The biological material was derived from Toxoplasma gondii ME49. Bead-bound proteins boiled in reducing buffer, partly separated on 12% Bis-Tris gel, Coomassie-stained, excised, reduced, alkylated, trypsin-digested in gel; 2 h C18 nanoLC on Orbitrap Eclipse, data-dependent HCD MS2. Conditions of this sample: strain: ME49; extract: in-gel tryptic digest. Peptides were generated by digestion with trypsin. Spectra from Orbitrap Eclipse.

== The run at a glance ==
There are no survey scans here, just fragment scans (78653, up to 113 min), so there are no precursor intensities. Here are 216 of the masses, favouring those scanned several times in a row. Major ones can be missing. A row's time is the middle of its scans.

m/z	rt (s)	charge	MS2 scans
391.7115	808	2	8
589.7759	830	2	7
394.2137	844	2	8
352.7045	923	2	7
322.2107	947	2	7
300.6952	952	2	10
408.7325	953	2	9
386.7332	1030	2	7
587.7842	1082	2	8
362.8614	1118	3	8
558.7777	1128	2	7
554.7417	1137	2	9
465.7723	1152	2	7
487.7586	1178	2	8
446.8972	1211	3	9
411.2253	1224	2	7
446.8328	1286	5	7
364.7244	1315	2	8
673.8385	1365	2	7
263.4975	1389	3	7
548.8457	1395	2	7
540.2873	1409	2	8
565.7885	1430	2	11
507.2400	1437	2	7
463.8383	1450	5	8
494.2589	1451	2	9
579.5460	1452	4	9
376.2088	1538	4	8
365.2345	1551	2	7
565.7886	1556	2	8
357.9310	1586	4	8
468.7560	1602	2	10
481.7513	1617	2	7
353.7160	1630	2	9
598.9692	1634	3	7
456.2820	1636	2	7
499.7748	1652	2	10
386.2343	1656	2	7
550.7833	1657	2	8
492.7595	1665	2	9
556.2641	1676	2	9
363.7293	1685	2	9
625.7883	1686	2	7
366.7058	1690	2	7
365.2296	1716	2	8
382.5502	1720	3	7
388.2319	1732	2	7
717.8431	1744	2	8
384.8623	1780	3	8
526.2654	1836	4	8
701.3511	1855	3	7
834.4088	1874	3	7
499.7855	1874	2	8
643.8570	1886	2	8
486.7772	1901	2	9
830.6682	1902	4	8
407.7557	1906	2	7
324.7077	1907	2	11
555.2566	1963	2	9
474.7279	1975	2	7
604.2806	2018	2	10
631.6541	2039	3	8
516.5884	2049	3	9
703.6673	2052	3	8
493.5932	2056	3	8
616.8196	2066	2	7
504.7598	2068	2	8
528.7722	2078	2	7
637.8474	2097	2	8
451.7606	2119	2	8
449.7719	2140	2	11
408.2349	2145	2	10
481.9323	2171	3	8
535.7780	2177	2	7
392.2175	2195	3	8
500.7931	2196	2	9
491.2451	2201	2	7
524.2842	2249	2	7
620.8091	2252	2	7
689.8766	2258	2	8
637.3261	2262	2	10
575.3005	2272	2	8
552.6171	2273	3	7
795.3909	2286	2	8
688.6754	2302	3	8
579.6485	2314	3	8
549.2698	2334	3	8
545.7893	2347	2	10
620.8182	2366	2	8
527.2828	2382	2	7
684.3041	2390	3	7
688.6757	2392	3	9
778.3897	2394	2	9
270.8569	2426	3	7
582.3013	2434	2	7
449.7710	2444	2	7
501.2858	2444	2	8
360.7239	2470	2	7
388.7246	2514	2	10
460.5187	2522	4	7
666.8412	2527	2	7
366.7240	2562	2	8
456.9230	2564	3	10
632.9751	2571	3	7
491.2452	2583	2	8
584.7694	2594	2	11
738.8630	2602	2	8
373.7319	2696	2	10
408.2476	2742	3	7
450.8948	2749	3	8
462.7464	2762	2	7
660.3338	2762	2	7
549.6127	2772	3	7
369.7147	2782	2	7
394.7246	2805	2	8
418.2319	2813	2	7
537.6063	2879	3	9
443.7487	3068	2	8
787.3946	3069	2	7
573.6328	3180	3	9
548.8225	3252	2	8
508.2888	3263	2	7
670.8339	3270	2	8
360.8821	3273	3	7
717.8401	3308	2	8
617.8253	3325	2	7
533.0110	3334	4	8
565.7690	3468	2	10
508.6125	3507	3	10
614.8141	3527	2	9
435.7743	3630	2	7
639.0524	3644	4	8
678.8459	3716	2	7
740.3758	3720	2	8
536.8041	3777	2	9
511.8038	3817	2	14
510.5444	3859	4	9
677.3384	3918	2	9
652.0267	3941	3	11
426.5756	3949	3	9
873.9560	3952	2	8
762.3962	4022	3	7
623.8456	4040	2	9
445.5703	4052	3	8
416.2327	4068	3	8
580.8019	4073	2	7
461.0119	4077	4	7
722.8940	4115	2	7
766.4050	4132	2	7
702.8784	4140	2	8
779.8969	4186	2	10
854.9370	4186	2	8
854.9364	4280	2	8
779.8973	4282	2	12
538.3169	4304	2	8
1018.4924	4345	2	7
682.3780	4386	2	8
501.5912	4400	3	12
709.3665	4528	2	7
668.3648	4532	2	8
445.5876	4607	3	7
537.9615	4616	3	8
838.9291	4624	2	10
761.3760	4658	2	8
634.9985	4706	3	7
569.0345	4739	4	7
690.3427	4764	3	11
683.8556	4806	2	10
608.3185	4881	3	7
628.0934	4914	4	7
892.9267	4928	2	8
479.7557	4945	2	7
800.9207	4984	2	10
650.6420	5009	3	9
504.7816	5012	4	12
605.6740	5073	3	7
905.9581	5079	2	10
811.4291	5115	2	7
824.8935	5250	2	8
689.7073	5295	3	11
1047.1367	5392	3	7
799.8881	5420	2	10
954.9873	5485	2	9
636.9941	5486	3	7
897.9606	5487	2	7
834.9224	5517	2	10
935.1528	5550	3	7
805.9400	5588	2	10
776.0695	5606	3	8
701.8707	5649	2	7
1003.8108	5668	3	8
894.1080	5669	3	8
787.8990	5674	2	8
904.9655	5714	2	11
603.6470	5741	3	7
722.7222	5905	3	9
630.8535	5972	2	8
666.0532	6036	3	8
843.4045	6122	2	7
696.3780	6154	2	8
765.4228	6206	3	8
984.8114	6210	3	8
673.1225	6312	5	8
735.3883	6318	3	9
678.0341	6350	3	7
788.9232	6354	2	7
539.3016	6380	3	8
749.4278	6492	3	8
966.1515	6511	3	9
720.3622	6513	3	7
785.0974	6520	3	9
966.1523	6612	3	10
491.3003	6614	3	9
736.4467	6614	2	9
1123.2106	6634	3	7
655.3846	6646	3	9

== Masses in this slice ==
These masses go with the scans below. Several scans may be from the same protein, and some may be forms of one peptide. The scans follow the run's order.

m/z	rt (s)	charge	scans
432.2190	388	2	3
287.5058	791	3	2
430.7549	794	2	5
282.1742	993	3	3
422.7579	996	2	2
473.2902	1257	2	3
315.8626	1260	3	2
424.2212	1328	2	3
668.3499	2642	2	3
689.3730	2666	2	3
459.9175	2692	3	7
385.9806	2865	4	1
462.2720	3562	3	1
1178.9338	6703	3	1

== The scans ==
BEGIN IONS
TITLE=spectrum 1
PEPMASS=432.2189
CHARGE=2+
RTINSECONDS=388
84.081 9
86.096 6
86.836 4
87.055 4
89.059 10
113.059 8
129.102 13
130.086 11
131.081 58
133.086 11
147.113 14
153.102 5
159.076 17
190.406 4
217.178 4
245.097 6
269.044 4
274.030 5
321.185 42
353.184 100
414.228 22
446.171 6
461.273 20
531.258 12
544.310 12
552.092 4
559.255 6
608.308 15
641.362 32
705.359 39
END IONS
Identified fragments:
84.081  immonium K-NH3
86.096  immonium L/I
129.102  y1-H2O
130.086  y1-NH3
131.081  a2
147.113  y1
159.076  b2
245.097  internal-PM[Oxidation]
321.185  y7-CH4SO++
353.184  y7++
446.171  internal-PM[Oxidation]SGG
461.273  y5
544.310  y6-CH4SO
559.255  internal-PM[Oxidation]SGGI
608.308  y6
641.362  y7-CH4SO
705.359  y7
Interpretation: SAPM[Oxidation]SGGIK
Estimated probability: 99%
Could also be: none
Protein: Histone H3 (TGME49_218260, A0A125YLK8)

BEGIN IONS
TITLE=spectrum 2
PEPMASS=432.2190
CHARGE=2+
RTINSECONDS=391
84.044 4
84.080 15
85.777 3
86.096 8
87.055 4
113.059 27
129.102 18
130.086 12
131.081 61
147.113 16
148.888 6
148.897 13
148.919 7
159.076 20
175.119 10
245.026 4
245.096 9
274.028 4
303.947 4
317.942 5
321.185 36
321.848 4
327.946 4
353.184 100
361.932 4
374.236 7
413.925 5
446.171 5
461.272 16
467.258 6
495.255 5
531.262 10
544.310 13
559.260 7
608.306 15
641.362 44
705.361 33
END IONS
The same precursor as scan 1 and at about the same time. Shared peaks include that scan's b2, y1, y5, y6, y7 and y7++.
Identified fragments:
84.080  immonium K-NH3
86.096  immonium L/I
129.102  y1-H2O
130.086  y1-NH3
131.081  a2
147.113  y1
159.076  b2
245.096  internal-PM[Oxidation]
321.185  y7-CH4SO++
353.184  y7++
374.236  y4
446.171  internal-PM[Oxidation]SGG
461.272  y5
544.310  y6-CH4SO
608.306  y6
641.362  y7-CH4SO
705.361  y7
Interpretation: SAPM[Oxidation]SGGIK
Estimated probability: 99%
Could also be: none
Protein: Histone H3 (TGME49_218260, A0A125YLK8)

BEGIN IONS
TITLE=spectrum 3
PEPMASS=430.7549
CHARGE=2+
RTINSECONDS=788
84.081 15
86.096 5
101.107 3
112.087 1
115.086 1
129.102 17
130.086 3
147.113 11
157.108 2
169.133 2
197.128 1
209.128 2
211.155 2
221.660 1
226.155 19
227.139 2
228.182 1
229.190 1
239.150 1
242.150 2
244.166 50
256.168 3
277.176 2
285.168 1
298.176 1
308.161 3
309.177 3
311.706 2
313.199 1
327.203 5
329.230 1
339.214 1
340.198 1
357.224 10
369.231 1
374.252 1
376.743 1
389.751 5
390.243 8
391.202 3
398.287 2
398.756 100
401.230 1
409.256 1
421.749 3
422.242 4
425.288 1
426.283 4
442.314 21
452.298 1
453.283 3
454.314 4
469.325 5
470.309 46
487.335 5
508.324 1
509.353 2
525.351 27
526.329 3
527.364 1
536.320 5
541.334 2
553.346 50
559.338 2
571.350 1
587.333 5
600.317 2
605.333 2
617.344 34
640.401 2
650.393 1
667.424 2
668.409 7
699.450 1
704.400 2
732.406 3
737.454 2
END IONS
Identified fragments:
84.081  immonium K-NH3
86.096  immonium L/I
101.107  immonium K
112.087  immonium R-NH3
129.102  y1-H2O
130.086  y1-NH3
147.113  y1
226.155  y2-H2O
227.139  y2-NH3
228.182  a2
239.150  b2-NH3
244.166  y2
309.177  b5++
327.203  y3-CH4SO
329.230  a3
339.214  b3-H2O
340.198  b3-NH3
357.224  b3
391.202  y3
398.756  p-CH4SO++
421.749  p-H2O++
422.242  p-NH3++
442.314  a4
452.298  b4-H2O
453.283  b4-NH3
470.309  b4
541.334  y5-CH4SO
553.346  b5-CH4SO
600.317  b5-NH3
605.333  y5
617.344  b5
640.401  y6-CH4SO
704.400  y6
Interpretation: RVTIM[Oxidation]PK
Estimated probability: 80%
Could also be: RVTLM[Oxidation]PK, probability 15%
Protein: Histone H3 (TGME49_218260, A0A125YLK8)

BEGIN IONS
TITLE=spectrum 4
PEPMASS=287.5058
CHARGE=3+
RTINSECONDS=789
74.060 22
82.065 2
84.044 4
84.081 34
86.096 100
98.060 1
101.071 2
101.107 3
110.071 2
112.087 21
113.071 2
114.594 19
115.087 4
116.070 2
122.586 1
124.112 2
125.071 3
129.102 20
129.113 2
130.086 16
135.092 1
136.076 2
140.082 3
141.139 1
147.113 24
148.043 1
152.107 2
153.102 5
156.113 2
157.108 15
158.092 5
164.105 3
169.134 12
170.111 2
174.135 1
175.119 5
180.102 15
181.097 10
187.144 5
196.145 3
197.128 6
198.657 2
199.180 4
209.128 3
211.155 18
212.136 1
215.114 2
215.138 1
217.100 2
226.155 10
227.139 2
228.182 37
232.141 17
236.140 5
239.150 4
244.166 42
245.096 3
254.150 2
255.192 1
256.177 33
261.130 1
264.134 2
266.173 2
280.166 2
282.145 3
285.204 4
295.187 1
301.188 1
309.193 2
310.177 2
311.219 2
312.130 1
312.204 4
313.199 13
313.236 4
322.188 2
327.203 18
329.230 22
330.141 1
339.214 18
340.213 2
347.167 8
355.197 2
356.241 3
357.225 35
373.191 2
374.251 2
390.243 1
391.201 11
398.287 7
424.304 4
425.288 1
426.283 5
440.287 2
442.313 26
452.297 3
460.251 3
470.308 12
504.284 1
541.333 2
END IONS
Identified fragments:
74.060  y1++
84.081  immonium K-NH3
86.096  immonium L/I
101.107  immonium K
112.087  immonium R-NH3
122.586  y2++
129.102  y1-H2O
129.113  a1
130.086  y1-NH3
147.113  y1
170.111  b3-H2O++
187.144  internal-TI-CO
197.128  internal-TI-H2O
215.138  internal-TI
217.100  internal-M[Oxidation]P-CO
226.155  y2-H2O
227.139  y2-NH3
228.182  a2
239.150  b2-NH3
244.166  y2
245.096  internal-M[Oxidation]P
256.177  b2
266.173  p-CH4SO+++
327.203  y3-CH4SO
329.230  a3
339.214  b3-H2O
357.225  b3
373.191  y3-H2O
391.201  y3
440.287  y4-CH4SO
442.313  a4
452.297  b4-H2O
470.308  b4
504.284  y4
541.333  y5-CH4SO
Interpretation: RVTIM[Oxidation]PK
Estimated probability: 80%
Could also be: RVTLM[Oxidation]PK, probability 15%
Protein: Histone H3 (TGME49_218260, A0A125YLK8)

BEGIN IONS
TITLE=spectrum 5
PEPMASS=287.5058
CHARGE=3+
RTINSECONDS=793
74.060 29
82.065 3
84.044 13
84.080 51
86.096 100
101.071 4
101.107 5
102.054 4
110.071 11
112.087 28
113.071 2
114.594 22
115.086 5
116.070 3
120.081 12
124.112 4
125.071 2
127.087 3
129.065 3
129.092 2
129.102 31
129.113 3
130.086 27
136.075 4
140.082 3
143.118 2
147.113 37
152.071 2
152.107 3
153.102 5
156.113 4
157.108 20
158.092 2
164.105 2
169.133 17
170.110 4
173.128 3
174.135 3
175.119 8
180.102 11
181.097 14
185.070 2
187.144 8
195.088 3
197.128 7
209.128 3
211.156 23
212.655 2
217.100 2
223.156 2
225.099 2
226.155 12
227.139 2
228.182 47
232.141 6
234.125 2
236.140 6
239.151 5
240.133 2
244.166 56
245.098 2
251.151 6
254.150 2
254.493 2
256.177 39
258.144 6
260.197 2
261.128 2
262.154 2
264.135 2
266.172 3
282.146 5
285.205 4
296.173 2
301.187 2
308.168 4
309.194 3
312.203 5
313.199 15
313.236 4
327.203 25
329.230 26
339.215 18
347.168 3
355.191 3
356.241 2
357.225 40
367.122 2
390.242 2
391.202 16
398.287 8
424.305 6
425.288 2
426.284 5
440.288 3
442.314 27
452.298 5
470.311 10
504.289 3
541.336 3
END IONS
Identified fragments:
74.060  y1++
84.080  immonium K-NH3
86.096  immonium L/I
101.107  immonium K
112.087  immonium R-NH3
120.081  b2-NH3++
129.102  y1-H2O
129.113  a1
130.086  y1-NH3
147.113  y1
170.110  b3-H2O++
217.100  internal-M[Oxidation]P-CO
226.155  y2-H2O
227.139  y2-NH3
228.182  a2
239.151  b2-NH3
244.166  y2
245.098  internal-M[Oxidation]P
256.177  b2
261.128  internal-IM[Oxidation]
266.172  p-CH4SO+++
327.203  y3-CH4SO
329.230  a3
339.215  b3-H2O
357.225  b3
391.202  y3
440.288  y4-CH4SO
442.314  a4
452.298  b4-H2O
470.311  b4
504.289  y4
541.336  y5-CH4SO
Interpretation: RVTIM[Oxidation]PK
Estimated probability: 80%
Could also be: RVTLM[Oxidation]PK, probability 15%
Protein: Histone H3 (TGME49_218260, A0A125YLK8)

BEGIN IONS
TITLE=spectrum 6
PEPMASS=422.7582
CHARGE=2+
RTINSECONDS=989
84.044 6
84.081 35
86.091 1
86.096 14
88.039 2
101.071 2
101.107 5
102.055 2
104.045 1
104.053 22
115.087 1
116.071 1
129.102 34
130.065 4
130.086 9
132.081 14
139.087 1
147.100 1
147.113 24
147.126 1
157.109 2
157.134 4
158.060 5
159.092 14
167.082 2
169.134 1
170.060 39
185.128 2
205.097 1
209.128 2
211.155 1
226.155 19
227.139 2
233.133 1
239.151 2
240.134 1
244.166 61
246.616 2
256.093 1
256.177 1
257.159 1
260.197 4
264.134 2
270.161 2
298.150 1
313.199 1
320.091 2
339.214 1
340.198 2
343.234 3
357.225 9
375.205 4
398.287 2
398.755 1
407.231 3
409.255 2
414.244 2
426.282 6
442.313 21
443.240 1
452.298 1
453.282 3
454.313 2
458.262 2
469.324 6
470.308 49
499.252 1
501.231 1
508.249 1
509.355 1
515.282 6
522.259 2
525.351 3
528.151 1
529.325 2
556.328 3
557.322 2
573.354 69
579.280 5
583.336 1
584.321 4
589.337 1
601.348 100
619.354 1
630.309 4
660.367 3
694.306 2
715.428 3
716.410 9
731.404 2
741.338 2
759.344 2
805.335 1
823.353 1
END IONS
Identified fragments:
84.081  immonium K-NH3
86.096  immonium L/I
101.107  immonium K
104.053  immonium M
129.102  y1-H2O
130.086  y1-NH3
147.113  y1
226.155  y2-H2O
227.139  y2-NH3
239.151  b2-NH3
244.166  y2
256.177  b2
339.214  b3-H2O
340.198  b3-NH3
357.225  b3
375.205  y3
414.244  p-NH3++
442.313  a4
452.298  b4-H2O
453.282  b4-NH3
470.308  b4
573.354  a5
583.336  b5-H2O
584.321  b5-NH3
589.337  y5
601.348  b5
Interpretation: RVTIMPK
Estimated probability: 80%
Could also be: RVTLMPK, probability 15%
Protein: Histone H3 (TGME49_218260, A0A125YLK8)
Another precursor seems to contribute: WKQEDGDM[Oxidation]LK (3+, m/z 422.53): y2 260.197, y3 407.231, b3 443.240, y4 522.259, y5 579.280, y6 694.306, y7 823.353

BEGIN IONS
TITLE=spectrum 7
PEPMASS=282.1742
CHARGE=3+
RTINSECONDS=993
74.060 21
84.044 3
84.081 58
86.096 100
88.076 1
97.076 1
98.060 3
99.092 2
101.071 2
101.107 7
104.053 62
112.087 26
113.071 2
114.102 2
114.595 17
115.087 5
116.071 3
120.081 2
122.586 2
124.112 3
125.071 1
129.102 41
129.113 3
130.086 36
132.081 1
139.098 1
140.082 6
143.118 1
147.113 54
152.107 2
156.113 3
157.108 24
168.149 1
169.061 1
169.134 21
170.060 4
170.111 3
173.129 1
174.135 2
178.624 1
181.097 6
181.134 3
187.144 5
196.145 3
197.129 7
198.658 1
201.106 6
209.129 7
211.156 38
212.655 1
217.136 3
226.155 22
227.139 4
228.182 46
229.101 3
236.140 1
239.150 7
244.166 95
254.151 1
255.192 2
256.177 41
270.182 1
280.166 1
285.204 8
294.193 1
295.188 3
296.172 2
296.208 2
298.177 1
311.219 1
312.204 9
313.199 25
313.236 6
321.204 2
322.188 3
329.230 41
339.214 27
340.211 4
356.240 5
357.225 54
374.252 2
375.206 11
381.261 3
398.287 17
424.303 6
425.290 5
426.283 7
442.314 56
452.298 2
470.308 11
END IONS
Identified fragments:
74.060  y1++
84.081  immonium K-NH3
86.096  immonium L/I
101.107  immonium K
104.053  immonium M
112.087  immonium R-NH3
120.081  b2-NH3++
122.586  y2++
129.102  y1-H2O
129.113  a1
130.086  y1-NH3
147.113  y1
170.111  b3-H2O++
201.106  internal-MP-CO
226.155  y2-H2O
227.139  y2-NH3
228.182  a2
229.101  internal-MP
239.150  b2-NH3
244.166  y2
256.177  b2
329.230  a3
339.214  b3-H2O
357.225  b3
375.206  y3
442.314  a4
452.298  b4-H2O
470.308  b4
Interpretation: RVTIMPK
Estimated probability: 80%
Could also be: RVTLMPK, probability 15%
Protein: Histone H3 (TGME49_218260, A0A125YLK8)

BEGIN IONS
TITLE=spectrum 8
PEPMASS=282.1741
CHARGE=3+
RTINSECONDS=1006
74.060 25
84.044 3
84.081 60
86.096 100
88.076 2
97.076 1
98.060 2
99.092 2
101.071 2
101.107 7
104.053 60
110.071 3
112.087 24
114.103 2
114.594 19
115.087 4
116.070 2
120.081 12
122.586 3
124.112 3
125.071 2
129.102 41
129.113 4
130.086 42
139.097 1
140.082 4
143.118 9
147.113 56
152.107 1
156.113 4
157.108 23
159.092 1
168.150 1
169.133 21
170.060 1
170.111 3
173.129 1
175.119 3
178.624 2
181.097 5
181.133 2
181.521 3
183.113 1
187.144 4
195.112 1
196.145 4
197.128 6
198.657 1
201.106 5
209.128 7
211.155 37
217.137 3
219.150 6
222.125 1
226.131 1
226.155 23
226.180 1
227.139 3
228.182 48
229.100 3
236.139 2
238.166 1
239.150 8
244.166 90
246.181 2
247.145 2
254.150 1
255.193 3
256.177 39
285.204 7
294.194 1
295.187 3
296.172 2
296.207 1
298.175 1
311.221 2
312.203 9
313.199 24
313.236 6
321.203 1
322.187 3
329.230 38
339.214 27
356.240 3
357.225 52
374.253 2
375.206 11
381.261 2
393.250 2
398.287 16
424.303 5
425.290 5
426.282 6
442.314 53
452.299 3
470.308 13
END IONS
Identified fragments:
74.060  y1++
84.081  immonium K-NH3
86.096  immonium L/I
101.107  immonium K
104.053  immonium M
112.087  immonium R-NH3
120.081  b2-NH3++
122.586  y2++
129.102  y1-H2O
129.113  a1
130.086  y1-NH3
147.113  y1
170.111  b3-H2O++
201.106  internal-MP-CO
226.155  y2-H2O
227.139  y2-NH3
228.182  a2
229.100  internal-MP
236.139  y4-NH3++
238.166  b2-H2O
239.150  b2-NH3
244.166  y2
256.177  b2
329.230  a3
339.214  b3-H2O
357.225  b3
375.206  y3
442.314  a4
452.299  b4-H2O
470.308  b4
Interpretation: RVTIMPK
Estimated probability: 80%
Could also be: RVTLMPK, probability 15%
Protein: Histone H3 (TGME49_218260, A0A125YLK8)

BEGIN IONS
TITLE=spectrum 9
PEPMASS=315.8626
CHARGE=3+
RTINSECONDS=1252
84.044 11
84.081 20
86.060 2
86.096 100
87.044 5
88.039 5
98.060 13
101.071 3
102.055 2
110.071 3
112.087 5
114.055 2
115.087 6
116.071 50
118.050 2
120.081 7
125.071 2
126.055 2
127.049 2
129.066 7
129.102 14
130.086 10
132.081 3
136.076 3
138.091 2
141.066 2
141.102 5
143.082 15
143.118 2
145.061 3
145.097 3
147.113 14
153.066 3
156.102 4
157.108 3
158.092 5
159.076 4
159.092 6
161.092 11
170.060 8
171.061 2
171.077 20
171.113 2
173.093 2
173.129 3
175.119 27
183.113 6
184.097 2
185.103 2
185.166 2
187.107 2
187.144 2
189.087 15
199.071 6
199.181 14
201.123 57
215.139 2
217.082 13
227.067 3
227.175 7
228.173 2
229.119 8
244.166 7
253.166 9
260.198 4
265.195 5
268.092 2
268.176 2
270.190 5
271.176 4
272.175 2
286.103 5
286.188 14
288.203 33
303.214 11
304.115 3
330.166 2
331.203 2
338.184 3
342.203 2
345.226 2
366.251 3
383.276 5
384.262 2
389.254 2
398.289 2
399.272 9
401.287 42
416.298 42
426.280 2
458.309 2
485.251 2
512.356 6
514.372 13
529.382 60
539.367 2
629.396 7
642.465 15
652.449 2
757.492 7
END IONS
Identified fragments:
84.081  immonium K-NH3
86.096  immonium L/I
88.039  immonium D
112.087  immonium R-NH3
129.102  y1-H2O
130.086  y1-NH3
147.113  y1
161.092  a2
171.077  b2-H2O
189.087  b2
265.195  y4++
286.103  b3-H2O
286.188  y2-NH3
303.214  y2
304.115  b3
330.166  internal-TDL
342.203  internal-DLL
383.276  internal-LIR
398.289  y3-H2O
399.272  y3-NH3
416.298  y3
512.356  y4-NH3
529.382  y4
642.465  y5
757.492  y6
Interpretation: STDLLIRK
Estimated probability: 99%
Could also be: none
Protein: Histone H3 (TGME49_218260, A0A125YLK8)

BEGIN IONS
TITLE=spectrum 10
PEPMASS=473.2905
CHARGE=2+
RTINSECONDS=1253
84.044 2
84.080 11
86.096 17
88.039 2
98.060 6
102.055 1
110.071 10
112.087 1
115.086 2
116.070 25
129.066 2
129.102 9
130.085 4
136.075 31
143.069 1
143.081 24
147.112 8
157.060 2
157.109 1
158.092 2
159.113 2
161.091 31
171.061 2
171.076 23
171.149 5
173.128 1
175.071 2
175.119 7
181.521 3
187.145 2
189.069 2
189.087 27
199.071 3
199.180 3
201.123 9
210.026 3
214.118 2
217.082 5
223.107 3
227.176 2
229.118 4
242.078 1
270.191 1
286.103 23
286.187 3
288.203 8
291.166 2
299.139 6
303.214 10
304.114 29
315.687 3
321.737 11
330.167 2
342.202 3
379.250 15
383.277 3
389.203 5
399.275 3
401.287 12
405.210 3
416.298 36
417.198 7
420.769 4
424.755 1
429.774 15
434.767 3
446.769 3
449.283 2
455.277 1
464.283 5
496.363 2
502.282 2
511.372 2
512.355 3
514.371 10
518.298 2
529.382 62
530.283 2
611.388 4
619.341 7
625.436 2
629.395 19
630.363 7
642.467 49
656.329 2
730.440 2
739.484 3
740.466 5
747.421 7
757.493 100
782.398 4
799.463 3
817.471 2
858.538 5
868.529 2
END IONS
Same neutral mass as scan 9, at another charge and at about the same time. Recurring here: scan 9's b2, b3, y1, y2, y3, y4, y5 and y6.
Identified fragments:
84.080  immonium K-NH3
86.096  immonium L/I
88.039  immonium D
112.087  immonium R-NH3
129.102  y1-H2O
130.085  y1-NH3
147.112  y1
161.091  a2
171.076  b2-H2O
189.087  b2
199.071  internal-TD-H2O
199.180  internal-LL-CO
201.123  internal-DL-CO
217.082  internal-TD
227.176  internal-LL
229.118  internal-DL
270.191  internal-IR
286.103  b3-H2O
286.187  y2-NH3
303.214  y2
304.114  b3
321.737  y5++
330.167  internal-TDL
342.202  internal-DLL
379.250  y6++
383.277  internal-LIR
389.203  a4
399.275  y3-NH3
416.298  y3
417.198  b4
420.769  y7-H2O++
429.774  y7++
464.283  p-H2O++
496.363  internal-LLIR
511.372  y4-H2O
512.355  y4-NH3
529.382  y4
530.283  b5
625.436  y5-NH3
642.467  y5
739.484  y6-H2O
740.466  y6-NH3
757.493  y6
799.463  b7
858.538  y7
Interpretation: STDLLIRK
Estimated probability: 99%
Could also be: none
Protein: Histone H3 (TGME49_218260, A0A125YLK8)

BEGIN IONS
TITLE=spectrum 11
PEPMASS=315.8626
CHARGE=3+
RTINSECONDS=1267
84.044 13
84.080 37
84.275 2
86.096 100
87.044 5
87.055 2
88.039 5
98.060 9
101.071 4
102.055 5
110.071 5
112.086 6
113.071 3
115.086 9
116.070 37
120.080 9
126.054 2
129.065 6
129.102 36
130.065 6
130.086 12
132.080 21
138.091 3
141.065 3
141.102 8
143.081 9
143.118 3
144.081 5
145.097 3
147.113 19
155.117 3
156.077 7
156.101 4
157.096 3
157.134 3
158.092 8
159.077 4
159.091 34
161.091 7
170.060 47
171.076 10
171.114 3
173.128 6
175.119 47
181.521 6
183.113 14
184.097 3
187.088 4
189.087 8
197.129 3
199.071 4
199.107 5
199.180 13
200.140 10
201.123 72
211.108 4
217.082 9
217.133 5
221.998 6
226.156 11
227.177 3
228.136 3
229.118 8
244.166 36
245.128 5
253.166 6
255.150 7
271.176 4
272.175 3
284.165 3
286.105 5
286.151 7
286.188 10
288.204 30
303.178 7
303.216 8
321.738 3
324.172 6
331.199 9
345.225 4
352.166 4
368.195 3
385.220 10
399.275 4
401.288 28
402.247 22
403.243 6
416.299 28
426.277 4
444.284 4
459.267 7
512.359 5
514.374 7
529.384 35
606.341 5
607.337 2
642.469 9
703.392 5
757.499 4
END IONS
Same precursor as scan 9 and at about the same time. The peaks in common include scan 9's b2, y1, y2, y3, y4, y5 and y6.
Identified fragments:
84.080  immonium K-NH3
86.096  immonium L/I
88.039  immonium D
112.086  immonium R-NH3
129.102  y1-H2O
130.086  y1-NH3
147.113  y1
161.091  a2
171.076  b2-H2O
189.087  b2
200.140  y3-NH3++
286.105  b3-H2O
286.188  y2-NH3
303.216  y2
321.738  y5++
399.275  y3-NH3
416.299  y3
512.359  y4-NH3
529.384  y4
642.469  y5
757.499  y6
Interpretation: STDLLIRK
Estimated probability: 99%
Could also be: none
Protein: Histone H3 (TGME49_218260, A0A125YLK8)

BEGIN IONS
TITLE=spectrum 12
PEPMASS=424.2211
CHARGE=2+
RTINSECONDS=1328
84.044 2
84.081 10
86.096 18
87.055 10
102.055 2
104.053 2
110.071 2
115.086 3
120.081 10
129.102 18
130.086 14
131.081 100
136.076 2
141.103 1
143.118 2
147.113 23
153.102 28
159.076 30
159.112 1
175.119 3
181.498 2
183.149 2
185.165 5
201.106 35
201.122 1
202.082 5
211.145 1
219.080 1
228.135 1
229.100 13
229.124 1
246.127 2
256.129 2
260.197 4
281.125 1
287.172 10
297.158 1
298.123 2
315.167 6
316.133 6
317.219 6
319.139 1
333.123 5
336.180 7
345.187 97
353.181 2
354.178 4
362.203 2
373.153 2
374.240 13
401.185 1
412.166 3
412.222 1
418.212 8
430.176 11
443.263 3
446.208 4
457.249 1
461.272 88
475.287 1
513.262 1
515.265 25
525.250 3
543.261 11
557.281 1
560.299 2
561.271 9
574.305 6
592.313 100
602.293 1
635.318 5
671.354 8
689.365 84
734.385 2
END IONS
Compared with scan 1, the neutral mass is about 16.00 Da lighter. Recurring here: that scan's b2, y1 and y5. Moved by the same mass, divided by the ion's charge: scan 1's y6 to 592.313, y7 to 689.365, y7++ to 345.187.
Identified fragments:
84.081  immonium K-NH3
86.096  immonium L/I
104.053  immonium M
129.102  y1-H2O
130.086  y1-NH3
131.081  a2
147.113  y1
159.076  b2
201.106  internal-PM-CO
202.082  internal-SGG
219.080  internal-MS
228.135  a3
229.100  internal-PM
256.129  b3
260.197  y2
298.123  internal-PMS-H2O
315.167  internal-SGGI
316.133  internal-PMS
317.219  y3
333.123  internal-MSGG
336.180  y7-H2O++
345.187  y7++
373.153  internal-PMSG
374.240  y4
430.176  internal-PMSGG
443.263  y5-H2O
461.272  y5
543.261  internal-PMSGGI
574.305  y6-H2O
592.313  y6
671.354  y7-H2O
689.365  y7
Interpretation: SAPMSGGIK
Estimated probability: 99%
Could also be: none
Protein: Histone H3 (TGME49_218260, A0A125YLK8)

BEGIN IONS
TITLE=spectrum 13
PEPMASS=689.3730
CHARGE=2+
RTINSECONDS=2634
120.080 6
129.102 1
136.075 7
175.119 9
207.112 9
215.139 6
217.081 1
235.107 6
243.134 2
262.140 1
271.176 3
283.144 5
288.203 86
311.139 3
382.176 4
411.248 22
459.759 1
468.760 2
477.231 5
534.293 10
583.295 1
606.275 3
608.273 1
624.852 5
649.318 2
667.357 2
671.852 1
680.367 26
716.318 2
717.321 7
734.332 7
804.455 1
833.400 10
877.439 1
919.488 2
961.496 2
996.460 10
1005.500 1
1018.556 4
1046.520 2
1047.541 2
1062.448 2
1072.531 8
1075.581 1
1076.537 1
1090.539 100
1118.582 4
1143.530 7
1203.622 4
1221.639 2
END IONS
Identified fragments:
120.080  immonium F
175.119  y1
215.139  a2
217.081  internal-TD
243.134  b2
271.176  y2-NH3
288.203  y2
411.248  y6++
459.759  y7-H2O++
468.760  y7++
534.293  internal-DFK[Trimethyl]T
624.852  y10++
680.367  p-H2O++
804.455  y6-NH3
919.488  y7-NH3
1047.541  y8-NH3
1072.531  b9-H2O
1090.539  b9
1118.582  y9-NH3
1203.622  b10
Interpretation: EIAQDFK[Trimethyl]TDLR
Estimated probability: 85%
Could also be: none of these, probability 15%
Protein: Histone H3 (TGME49_218260, A0A125YLK8)

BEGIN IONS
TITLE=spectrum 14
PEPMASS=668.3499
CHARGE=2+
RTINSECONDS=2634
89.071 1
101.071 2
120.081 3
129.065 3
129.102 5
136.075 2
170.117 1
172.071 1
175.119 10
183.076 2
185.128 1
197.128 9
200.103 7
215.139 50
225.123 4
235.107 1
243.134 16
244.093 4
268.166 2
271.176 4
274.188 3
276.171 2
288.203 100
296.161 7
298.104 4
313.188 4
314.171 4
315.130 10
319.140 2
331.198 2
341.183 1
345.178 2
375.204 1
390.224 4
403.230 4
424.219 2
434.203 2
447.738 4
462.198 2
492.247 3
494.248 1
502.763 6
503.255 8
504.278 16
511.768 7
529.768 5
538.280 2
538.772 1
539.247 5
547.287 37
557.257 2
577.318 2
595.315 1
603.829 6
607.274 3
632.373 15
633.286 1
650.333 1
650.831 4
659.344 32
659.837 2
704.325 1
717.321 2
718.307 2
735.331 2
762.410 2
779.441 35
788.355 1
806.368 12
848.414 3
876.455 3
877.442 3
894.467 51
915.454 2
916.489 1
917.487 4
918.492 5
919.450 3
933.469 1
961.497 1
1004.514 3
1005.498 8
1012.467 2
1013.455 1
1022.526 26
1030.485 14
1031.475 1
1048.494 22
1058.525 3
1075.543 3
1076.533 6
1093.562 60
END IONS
Compared with scan 13, this peptide measures about 42.05 Da lighter. Shared peaks include scan 13's b2, y1 and y2. Moved by the same mass, divided by the ion's charge: that scan's b9 to 1048.494, y6++ to 390.224, y7++ to 447.738, y10++ to 603.829.
Identified fragments:
101.071  immonium Q
120.081  immonium F
175.119  y1
185.128  internal-IA
200.103  internal-AQ
215.139  a2
225.123  b2-H2O
243.134  b2
244.093  internal-QD
271.176  y2-NH3
276.171  internal-FK
288.203  y2
296.161  b3-H2O
313.188  internal-IAQ
314.171  b3
315.130  internal-AQD
345.178  internal-KTD
390.224  y6++
403.230  y3
424.219  b4-H2O
447.738  y7++
462.198  internal-AQDF
492.247  internal-DFKT
502.763  y8-H2O++
503.255  y8-NH3++
504.278  y4
511.768  y8++
538.280  y9-H2O++
538.772  y9-NH3++
539.247  b5-H2O
547.287  y9++
557.257  b5
595.315  y10-NH3++
603.829  y10++
632.373  y5
659.344  p-H2O++
659.837  p-NH3++
704.325  b6
762.410  y6-NH3
779.441  y6
876.455  y7-H2O
877.442  y7-NH3
894.467  y7
915.454  b8-H2O
933.469  b8
1004.514  y8-H2O
1005.498  y8-NH3
1022.526  y8
1030.485  b9-H2O
1031.475  b9-NH3
1048.494  b9
1076.533  y9-NH3
1093.562  y9
Interpretation: EIAQDFKTDLR
Estimated probability: 99%
Could also be: none
Protein: Histone H3 (TGME49_218260, A0A125YLK8)

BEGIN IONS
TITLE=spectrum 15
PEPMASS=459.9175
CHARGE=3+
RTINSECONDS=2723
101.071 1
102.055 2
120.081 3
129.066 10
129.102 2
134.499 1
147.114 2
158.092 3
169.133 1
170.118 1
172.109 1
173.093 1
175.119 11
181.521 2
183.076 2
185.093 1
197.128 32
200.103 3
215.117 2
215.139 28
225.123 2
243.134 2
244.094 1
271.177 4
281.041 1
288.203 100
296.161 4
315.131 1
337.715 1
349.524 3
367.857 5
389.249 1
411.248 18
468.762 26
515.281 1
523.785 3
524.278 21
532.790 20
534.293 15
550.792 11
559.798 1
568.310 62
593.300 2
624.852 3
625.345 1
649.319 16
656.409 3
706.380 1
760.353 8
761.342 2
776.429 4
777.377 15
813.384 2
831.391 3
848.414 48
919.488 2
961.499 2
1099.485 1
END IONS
Same neutral mass as scan 13, at another charge. The peaks in common include scan 13's b2, y1, y2, y6++, y7++ and y10++.
Identified fragments:
101.071  immonium Q
102.055  a1
120.081  immonium F
158.092  y1-NH3
172.109  internal-AQ-CO
175.119  y1
200.103  internal-AQ
215.139  a2
225.123  b2-H2O
243.134  b2
244.094  internal-QD
271.177  y2-NH3
288.203  y2
296.161  b3-H2O
315.131  internal-AQD
337.715  y5++
411.248  y6++
468.762  y7++
523.785  y8-H2O++
524.278  y8-NH3++
532.790  y8++
534.293  internal-DFK[Trimethyl]T
559.798  y9-NH3++
568.310  y9++
624.852  y10++
656.409  y5-H2O
919.488  y7-NH3
Interpretation: EIAQDFK[Trimethyl]TDLR
Estimated probability: 85%
Could also be: none of these, probability 15%
Protein: Histone H3 (TGME49_218260, A0A125YLK8)

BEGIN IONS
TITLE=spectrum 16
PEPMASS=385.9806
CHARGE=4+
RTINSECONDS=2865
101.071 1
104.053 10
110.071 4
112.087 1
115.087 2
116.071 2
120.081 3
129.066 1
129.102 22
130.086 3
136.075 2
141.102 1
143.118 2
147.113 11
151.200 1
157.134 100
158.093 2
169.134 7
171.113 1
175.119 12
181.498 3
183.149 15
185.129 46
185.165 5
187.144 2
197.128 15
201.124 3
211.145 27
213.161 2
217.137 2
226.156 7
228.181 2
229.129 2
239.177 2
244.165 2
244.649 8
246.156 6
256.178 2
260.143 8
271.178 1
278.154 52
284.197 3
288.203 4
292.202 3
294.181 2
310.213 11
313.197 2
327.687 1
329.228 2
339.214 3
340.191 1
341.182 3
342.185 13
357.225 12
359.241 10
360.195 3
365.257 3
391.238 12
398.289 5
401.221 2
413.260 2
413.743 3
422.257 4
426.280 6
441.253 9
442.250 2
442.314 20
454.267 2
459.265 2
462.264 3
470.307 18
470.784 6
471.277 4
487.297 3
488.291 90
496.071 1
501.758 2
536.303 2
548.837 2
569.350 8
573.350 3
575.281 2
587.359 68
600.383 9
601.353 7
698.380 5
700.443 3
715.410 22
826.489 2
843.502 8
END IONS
Identified fragments:
101.071  immonium Q
104.053  immonium M
112.087  immonium R-NH3
120.081  b2-NH3++
158.093  y1-NH3
175.119  y1
228.181  a2
229.129  y2-NH3
246.156  y2
256.178  b2
329.228  a3
339.214  b3-H2O
357.225  b3
359.241  y3
413.743  y7-NH3++
422.257  y7++
442.314  a4
470.307  b4
470.784  y8++
487.297  y4
536.303  y9++
600.383  y5
601.353  b5
698.380  y6-NH3
715.410  y6
826.489  b7
843.502  y7
Interpretation: RVTIMPKDIQLAR
Estimated probability: 99%
Could also be: none
Protein: Histone H3 (TGME49_218260, A0A125YLK8)
Another precursor seems to contribute: AIVPIMK (2+, m/z 386.24): y1 147.113, b2 185.129, y2 278.154, b3 284.197, y3 391.238, y4 488.291, y5 587.359, y6 700.443

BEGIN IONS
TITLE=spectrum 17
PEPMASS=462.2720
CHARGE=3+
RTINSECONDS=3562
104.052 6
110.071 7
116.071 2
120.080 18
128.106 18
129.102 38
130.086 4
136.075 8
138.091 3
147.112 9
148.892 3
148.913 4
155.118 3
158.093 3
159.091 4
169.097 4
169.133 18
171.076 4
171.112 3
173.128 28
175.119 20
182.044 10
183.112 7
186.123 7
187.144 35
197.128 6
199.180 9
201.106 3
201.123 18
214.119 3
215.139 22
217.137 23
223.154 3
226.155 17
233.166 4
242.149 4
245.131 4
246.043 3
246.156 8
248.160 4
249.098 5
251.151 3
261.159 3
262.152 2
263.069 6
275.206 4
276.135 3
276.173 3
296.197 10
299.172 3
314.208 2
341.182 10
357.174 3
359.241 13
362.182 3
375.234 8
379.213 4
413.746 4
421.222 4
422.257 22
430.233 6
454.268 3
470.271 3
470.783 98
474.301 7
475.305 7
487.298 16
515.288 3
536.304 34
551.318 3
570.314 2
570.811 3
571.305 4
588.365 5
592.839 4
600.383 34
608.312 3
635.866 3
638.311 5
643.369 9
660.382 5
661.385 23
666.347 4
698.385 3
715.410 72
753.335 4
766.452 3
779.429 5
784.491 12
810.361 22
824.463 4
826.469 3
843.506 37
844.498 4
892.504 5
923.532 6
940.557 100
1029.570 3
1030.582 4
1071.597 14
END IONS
Compared with scan 16, this peptide measures about 156.10 Da lighter. Recurring here: scan 16's y3, y4, y5, y6, y7, y7++, y8++ and y9++. Shifted by that mass: that scan's b3 to 201.123 (b2 here), b4 to 314.208 (b3 here).
Identified fragments:
104.052  immonium M
158.093  y1-NH3
173.128  a2
175.119  y1
183.112  b2-H2O
187.144  internal-TI-CO
197.128  internal-TI-H2O
201.123  b2
215.139  internal-TI
217.137  internal-IM-CO
226.155  internal-PK
242.149  internal-IQ
245.131  internal-IM
246.156  y2
296.197  b3-H2O
314.208  b3
341.182  internal-PKD
357.174  internal-DIQ
359.241  y3
413.746  y7-NH3++
422.257  y7++
454.268  internal-PKDI
470.271  y4-NH3
470.783  y8++
487.298  y4
536.304  y9++
592.839  y10++
600.383  y5
643.369  y11++
698.385  y6-NH3
715.410  y6
843.506  y7
923.532  y8-NH3
940.557  y8
1071.597  y9
Interpretation: VTIMPKDIQLAR
Estimated probability: 99%
Could also be: none
Protein: Histone H3 (TGME49_218260, A0A125YLK8)
Another precursor seems to contribute: ILQHLIDEFKK (3+, m/z 461.94): y1 147.112, y2 275.206, y4 551.318, y5 666.347, y6 779.429, y8 1029.570

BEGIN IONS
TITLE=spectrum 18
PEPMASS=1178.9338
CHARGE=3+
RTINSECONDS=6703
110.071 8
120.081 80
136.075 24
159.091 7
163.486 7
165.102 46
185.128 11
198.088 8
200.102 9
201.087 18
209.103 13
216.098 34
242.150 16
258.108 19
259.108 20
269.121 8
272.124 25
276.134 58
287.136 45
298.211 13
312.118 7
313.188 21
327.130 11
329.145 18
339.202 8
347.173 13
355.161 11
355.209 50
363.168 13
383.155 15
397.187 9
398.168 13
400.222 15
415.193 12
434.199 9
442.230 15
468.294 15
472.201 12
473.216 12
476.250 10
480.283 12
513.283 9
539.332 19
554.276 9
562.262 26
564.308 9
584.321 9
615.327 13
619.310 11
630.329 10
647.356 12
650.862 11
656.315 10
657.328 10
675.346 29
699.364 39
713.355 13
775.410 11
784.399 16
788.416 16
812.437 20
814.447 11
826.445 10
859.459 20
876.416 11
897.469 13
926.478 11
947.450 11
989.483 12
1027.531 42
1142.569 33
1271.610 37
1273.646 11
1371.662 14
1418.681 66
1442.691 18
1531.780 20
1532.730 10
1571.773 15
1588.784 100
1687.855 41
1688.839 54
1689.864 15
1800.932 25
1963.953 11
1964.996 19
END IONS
Identified fragments:
110.071  immonium H
120.081  immonium F
136.075  immonium Y
185.128  internal-AI
198.088  internal-QS-H2O
200.102  internal-QA
201.087  internal-EA
209.103  internal-HA
216.098  internal-QS
242.150  internal-LQ
258.108  internal-QE
259.108  b2-NH3
272.124  internal-EAA
276.134  b2
287.136  internal-SQA
298.211  internal-AIL
313.188  internal-QAI
329.145  internal-QEA
355.209  y3
363.168  b3
400.222  internal-SQAI
415.193  internal-QSQA
442.230  internal-ALQE
468.294  y4
473.216  b4-H2O
539.332  y5
562.262  b5
647.356  a6
657.328  b6-H2O
675.346  b6
699.364  y6
812.437  y7
859.459  b8
926.478  y8
1027.531  y9
1142.569  y10
1271.610  y11
1418.681  y12
1531.780  y13
1571.773  y14-NH3
1588.784  y14
1687.855  y15
1800.932  y16
Interpretation: FQSQAILALQEAAEAYLVGLFEDTNLC[Carbamidomethyl]AIHAK
Estimated probability: 99%
Could also be: none
Protein: Histone H3 (TGME49_218260, A0A125YLK8)

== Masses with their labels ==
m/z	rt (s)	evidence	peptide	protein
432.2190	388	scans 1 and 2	SAPM[Oxidation]SGGIK	Histone H3 (A0A125YLK8)
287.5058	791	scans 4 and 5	RVTIM[Oxidation]PK (I or L uncertain)	Histone H3 (A0A125YLK8)
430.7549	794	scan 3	RVTIM[Oxidation]PK (I or L uncertain)	Histone H3 (A0A125YLK8)
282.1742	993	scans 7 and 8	RVTIMPK (I or L uncertain)	Histone H3 (A0A125YLK8)
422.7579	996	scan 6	RVTIMPK (I or L uncertain)	Histone H3 (A0A125YLK8)
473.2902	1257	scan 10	STDLLIRK	Histone H3 (A0A125YLK8)
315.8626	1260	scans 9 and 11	STDLLIRK	Histone H3 (A0A125YLK8)
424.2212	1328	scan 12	SAPMSGGIK	Histone H3 (A0A125YLK8)
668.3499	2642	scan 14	EIAQDFKTDLR	Histone H3 (A0A125YLK8)
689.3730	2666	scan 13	EIAQDFK[Trimethyl]TDLR	Histone H3 (A0A125YLK8)
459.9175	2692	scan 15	EIAQDFK[Trimethyl]TDLR	Histone H3 (A0A125YLK8)
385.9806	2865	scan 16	RVTIMPKDIQLAR	Histone H3 (A0A125YLK8)
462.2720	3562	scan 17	VTIMPKDIQLAR	Histone H3 (A0A125YLK8)
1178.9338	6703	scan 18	FQSQAILALQEAAEAYLVGLFEDTNLC[Carbamidomethyl]AIHAK	Histone H3 (A0A125YLK8)

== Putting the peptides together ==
- Scans 1, 2, 3, 4, 5, 6, 7, 8, 9, 10, 11, 12, 13, 14, 15, 16, 17 and 18: 7 peptides of Histone H3 (TGME49_218260, A0A125YLK8). These scans cover residues 29-37, 58-65 and 74-129 of its 136 residues.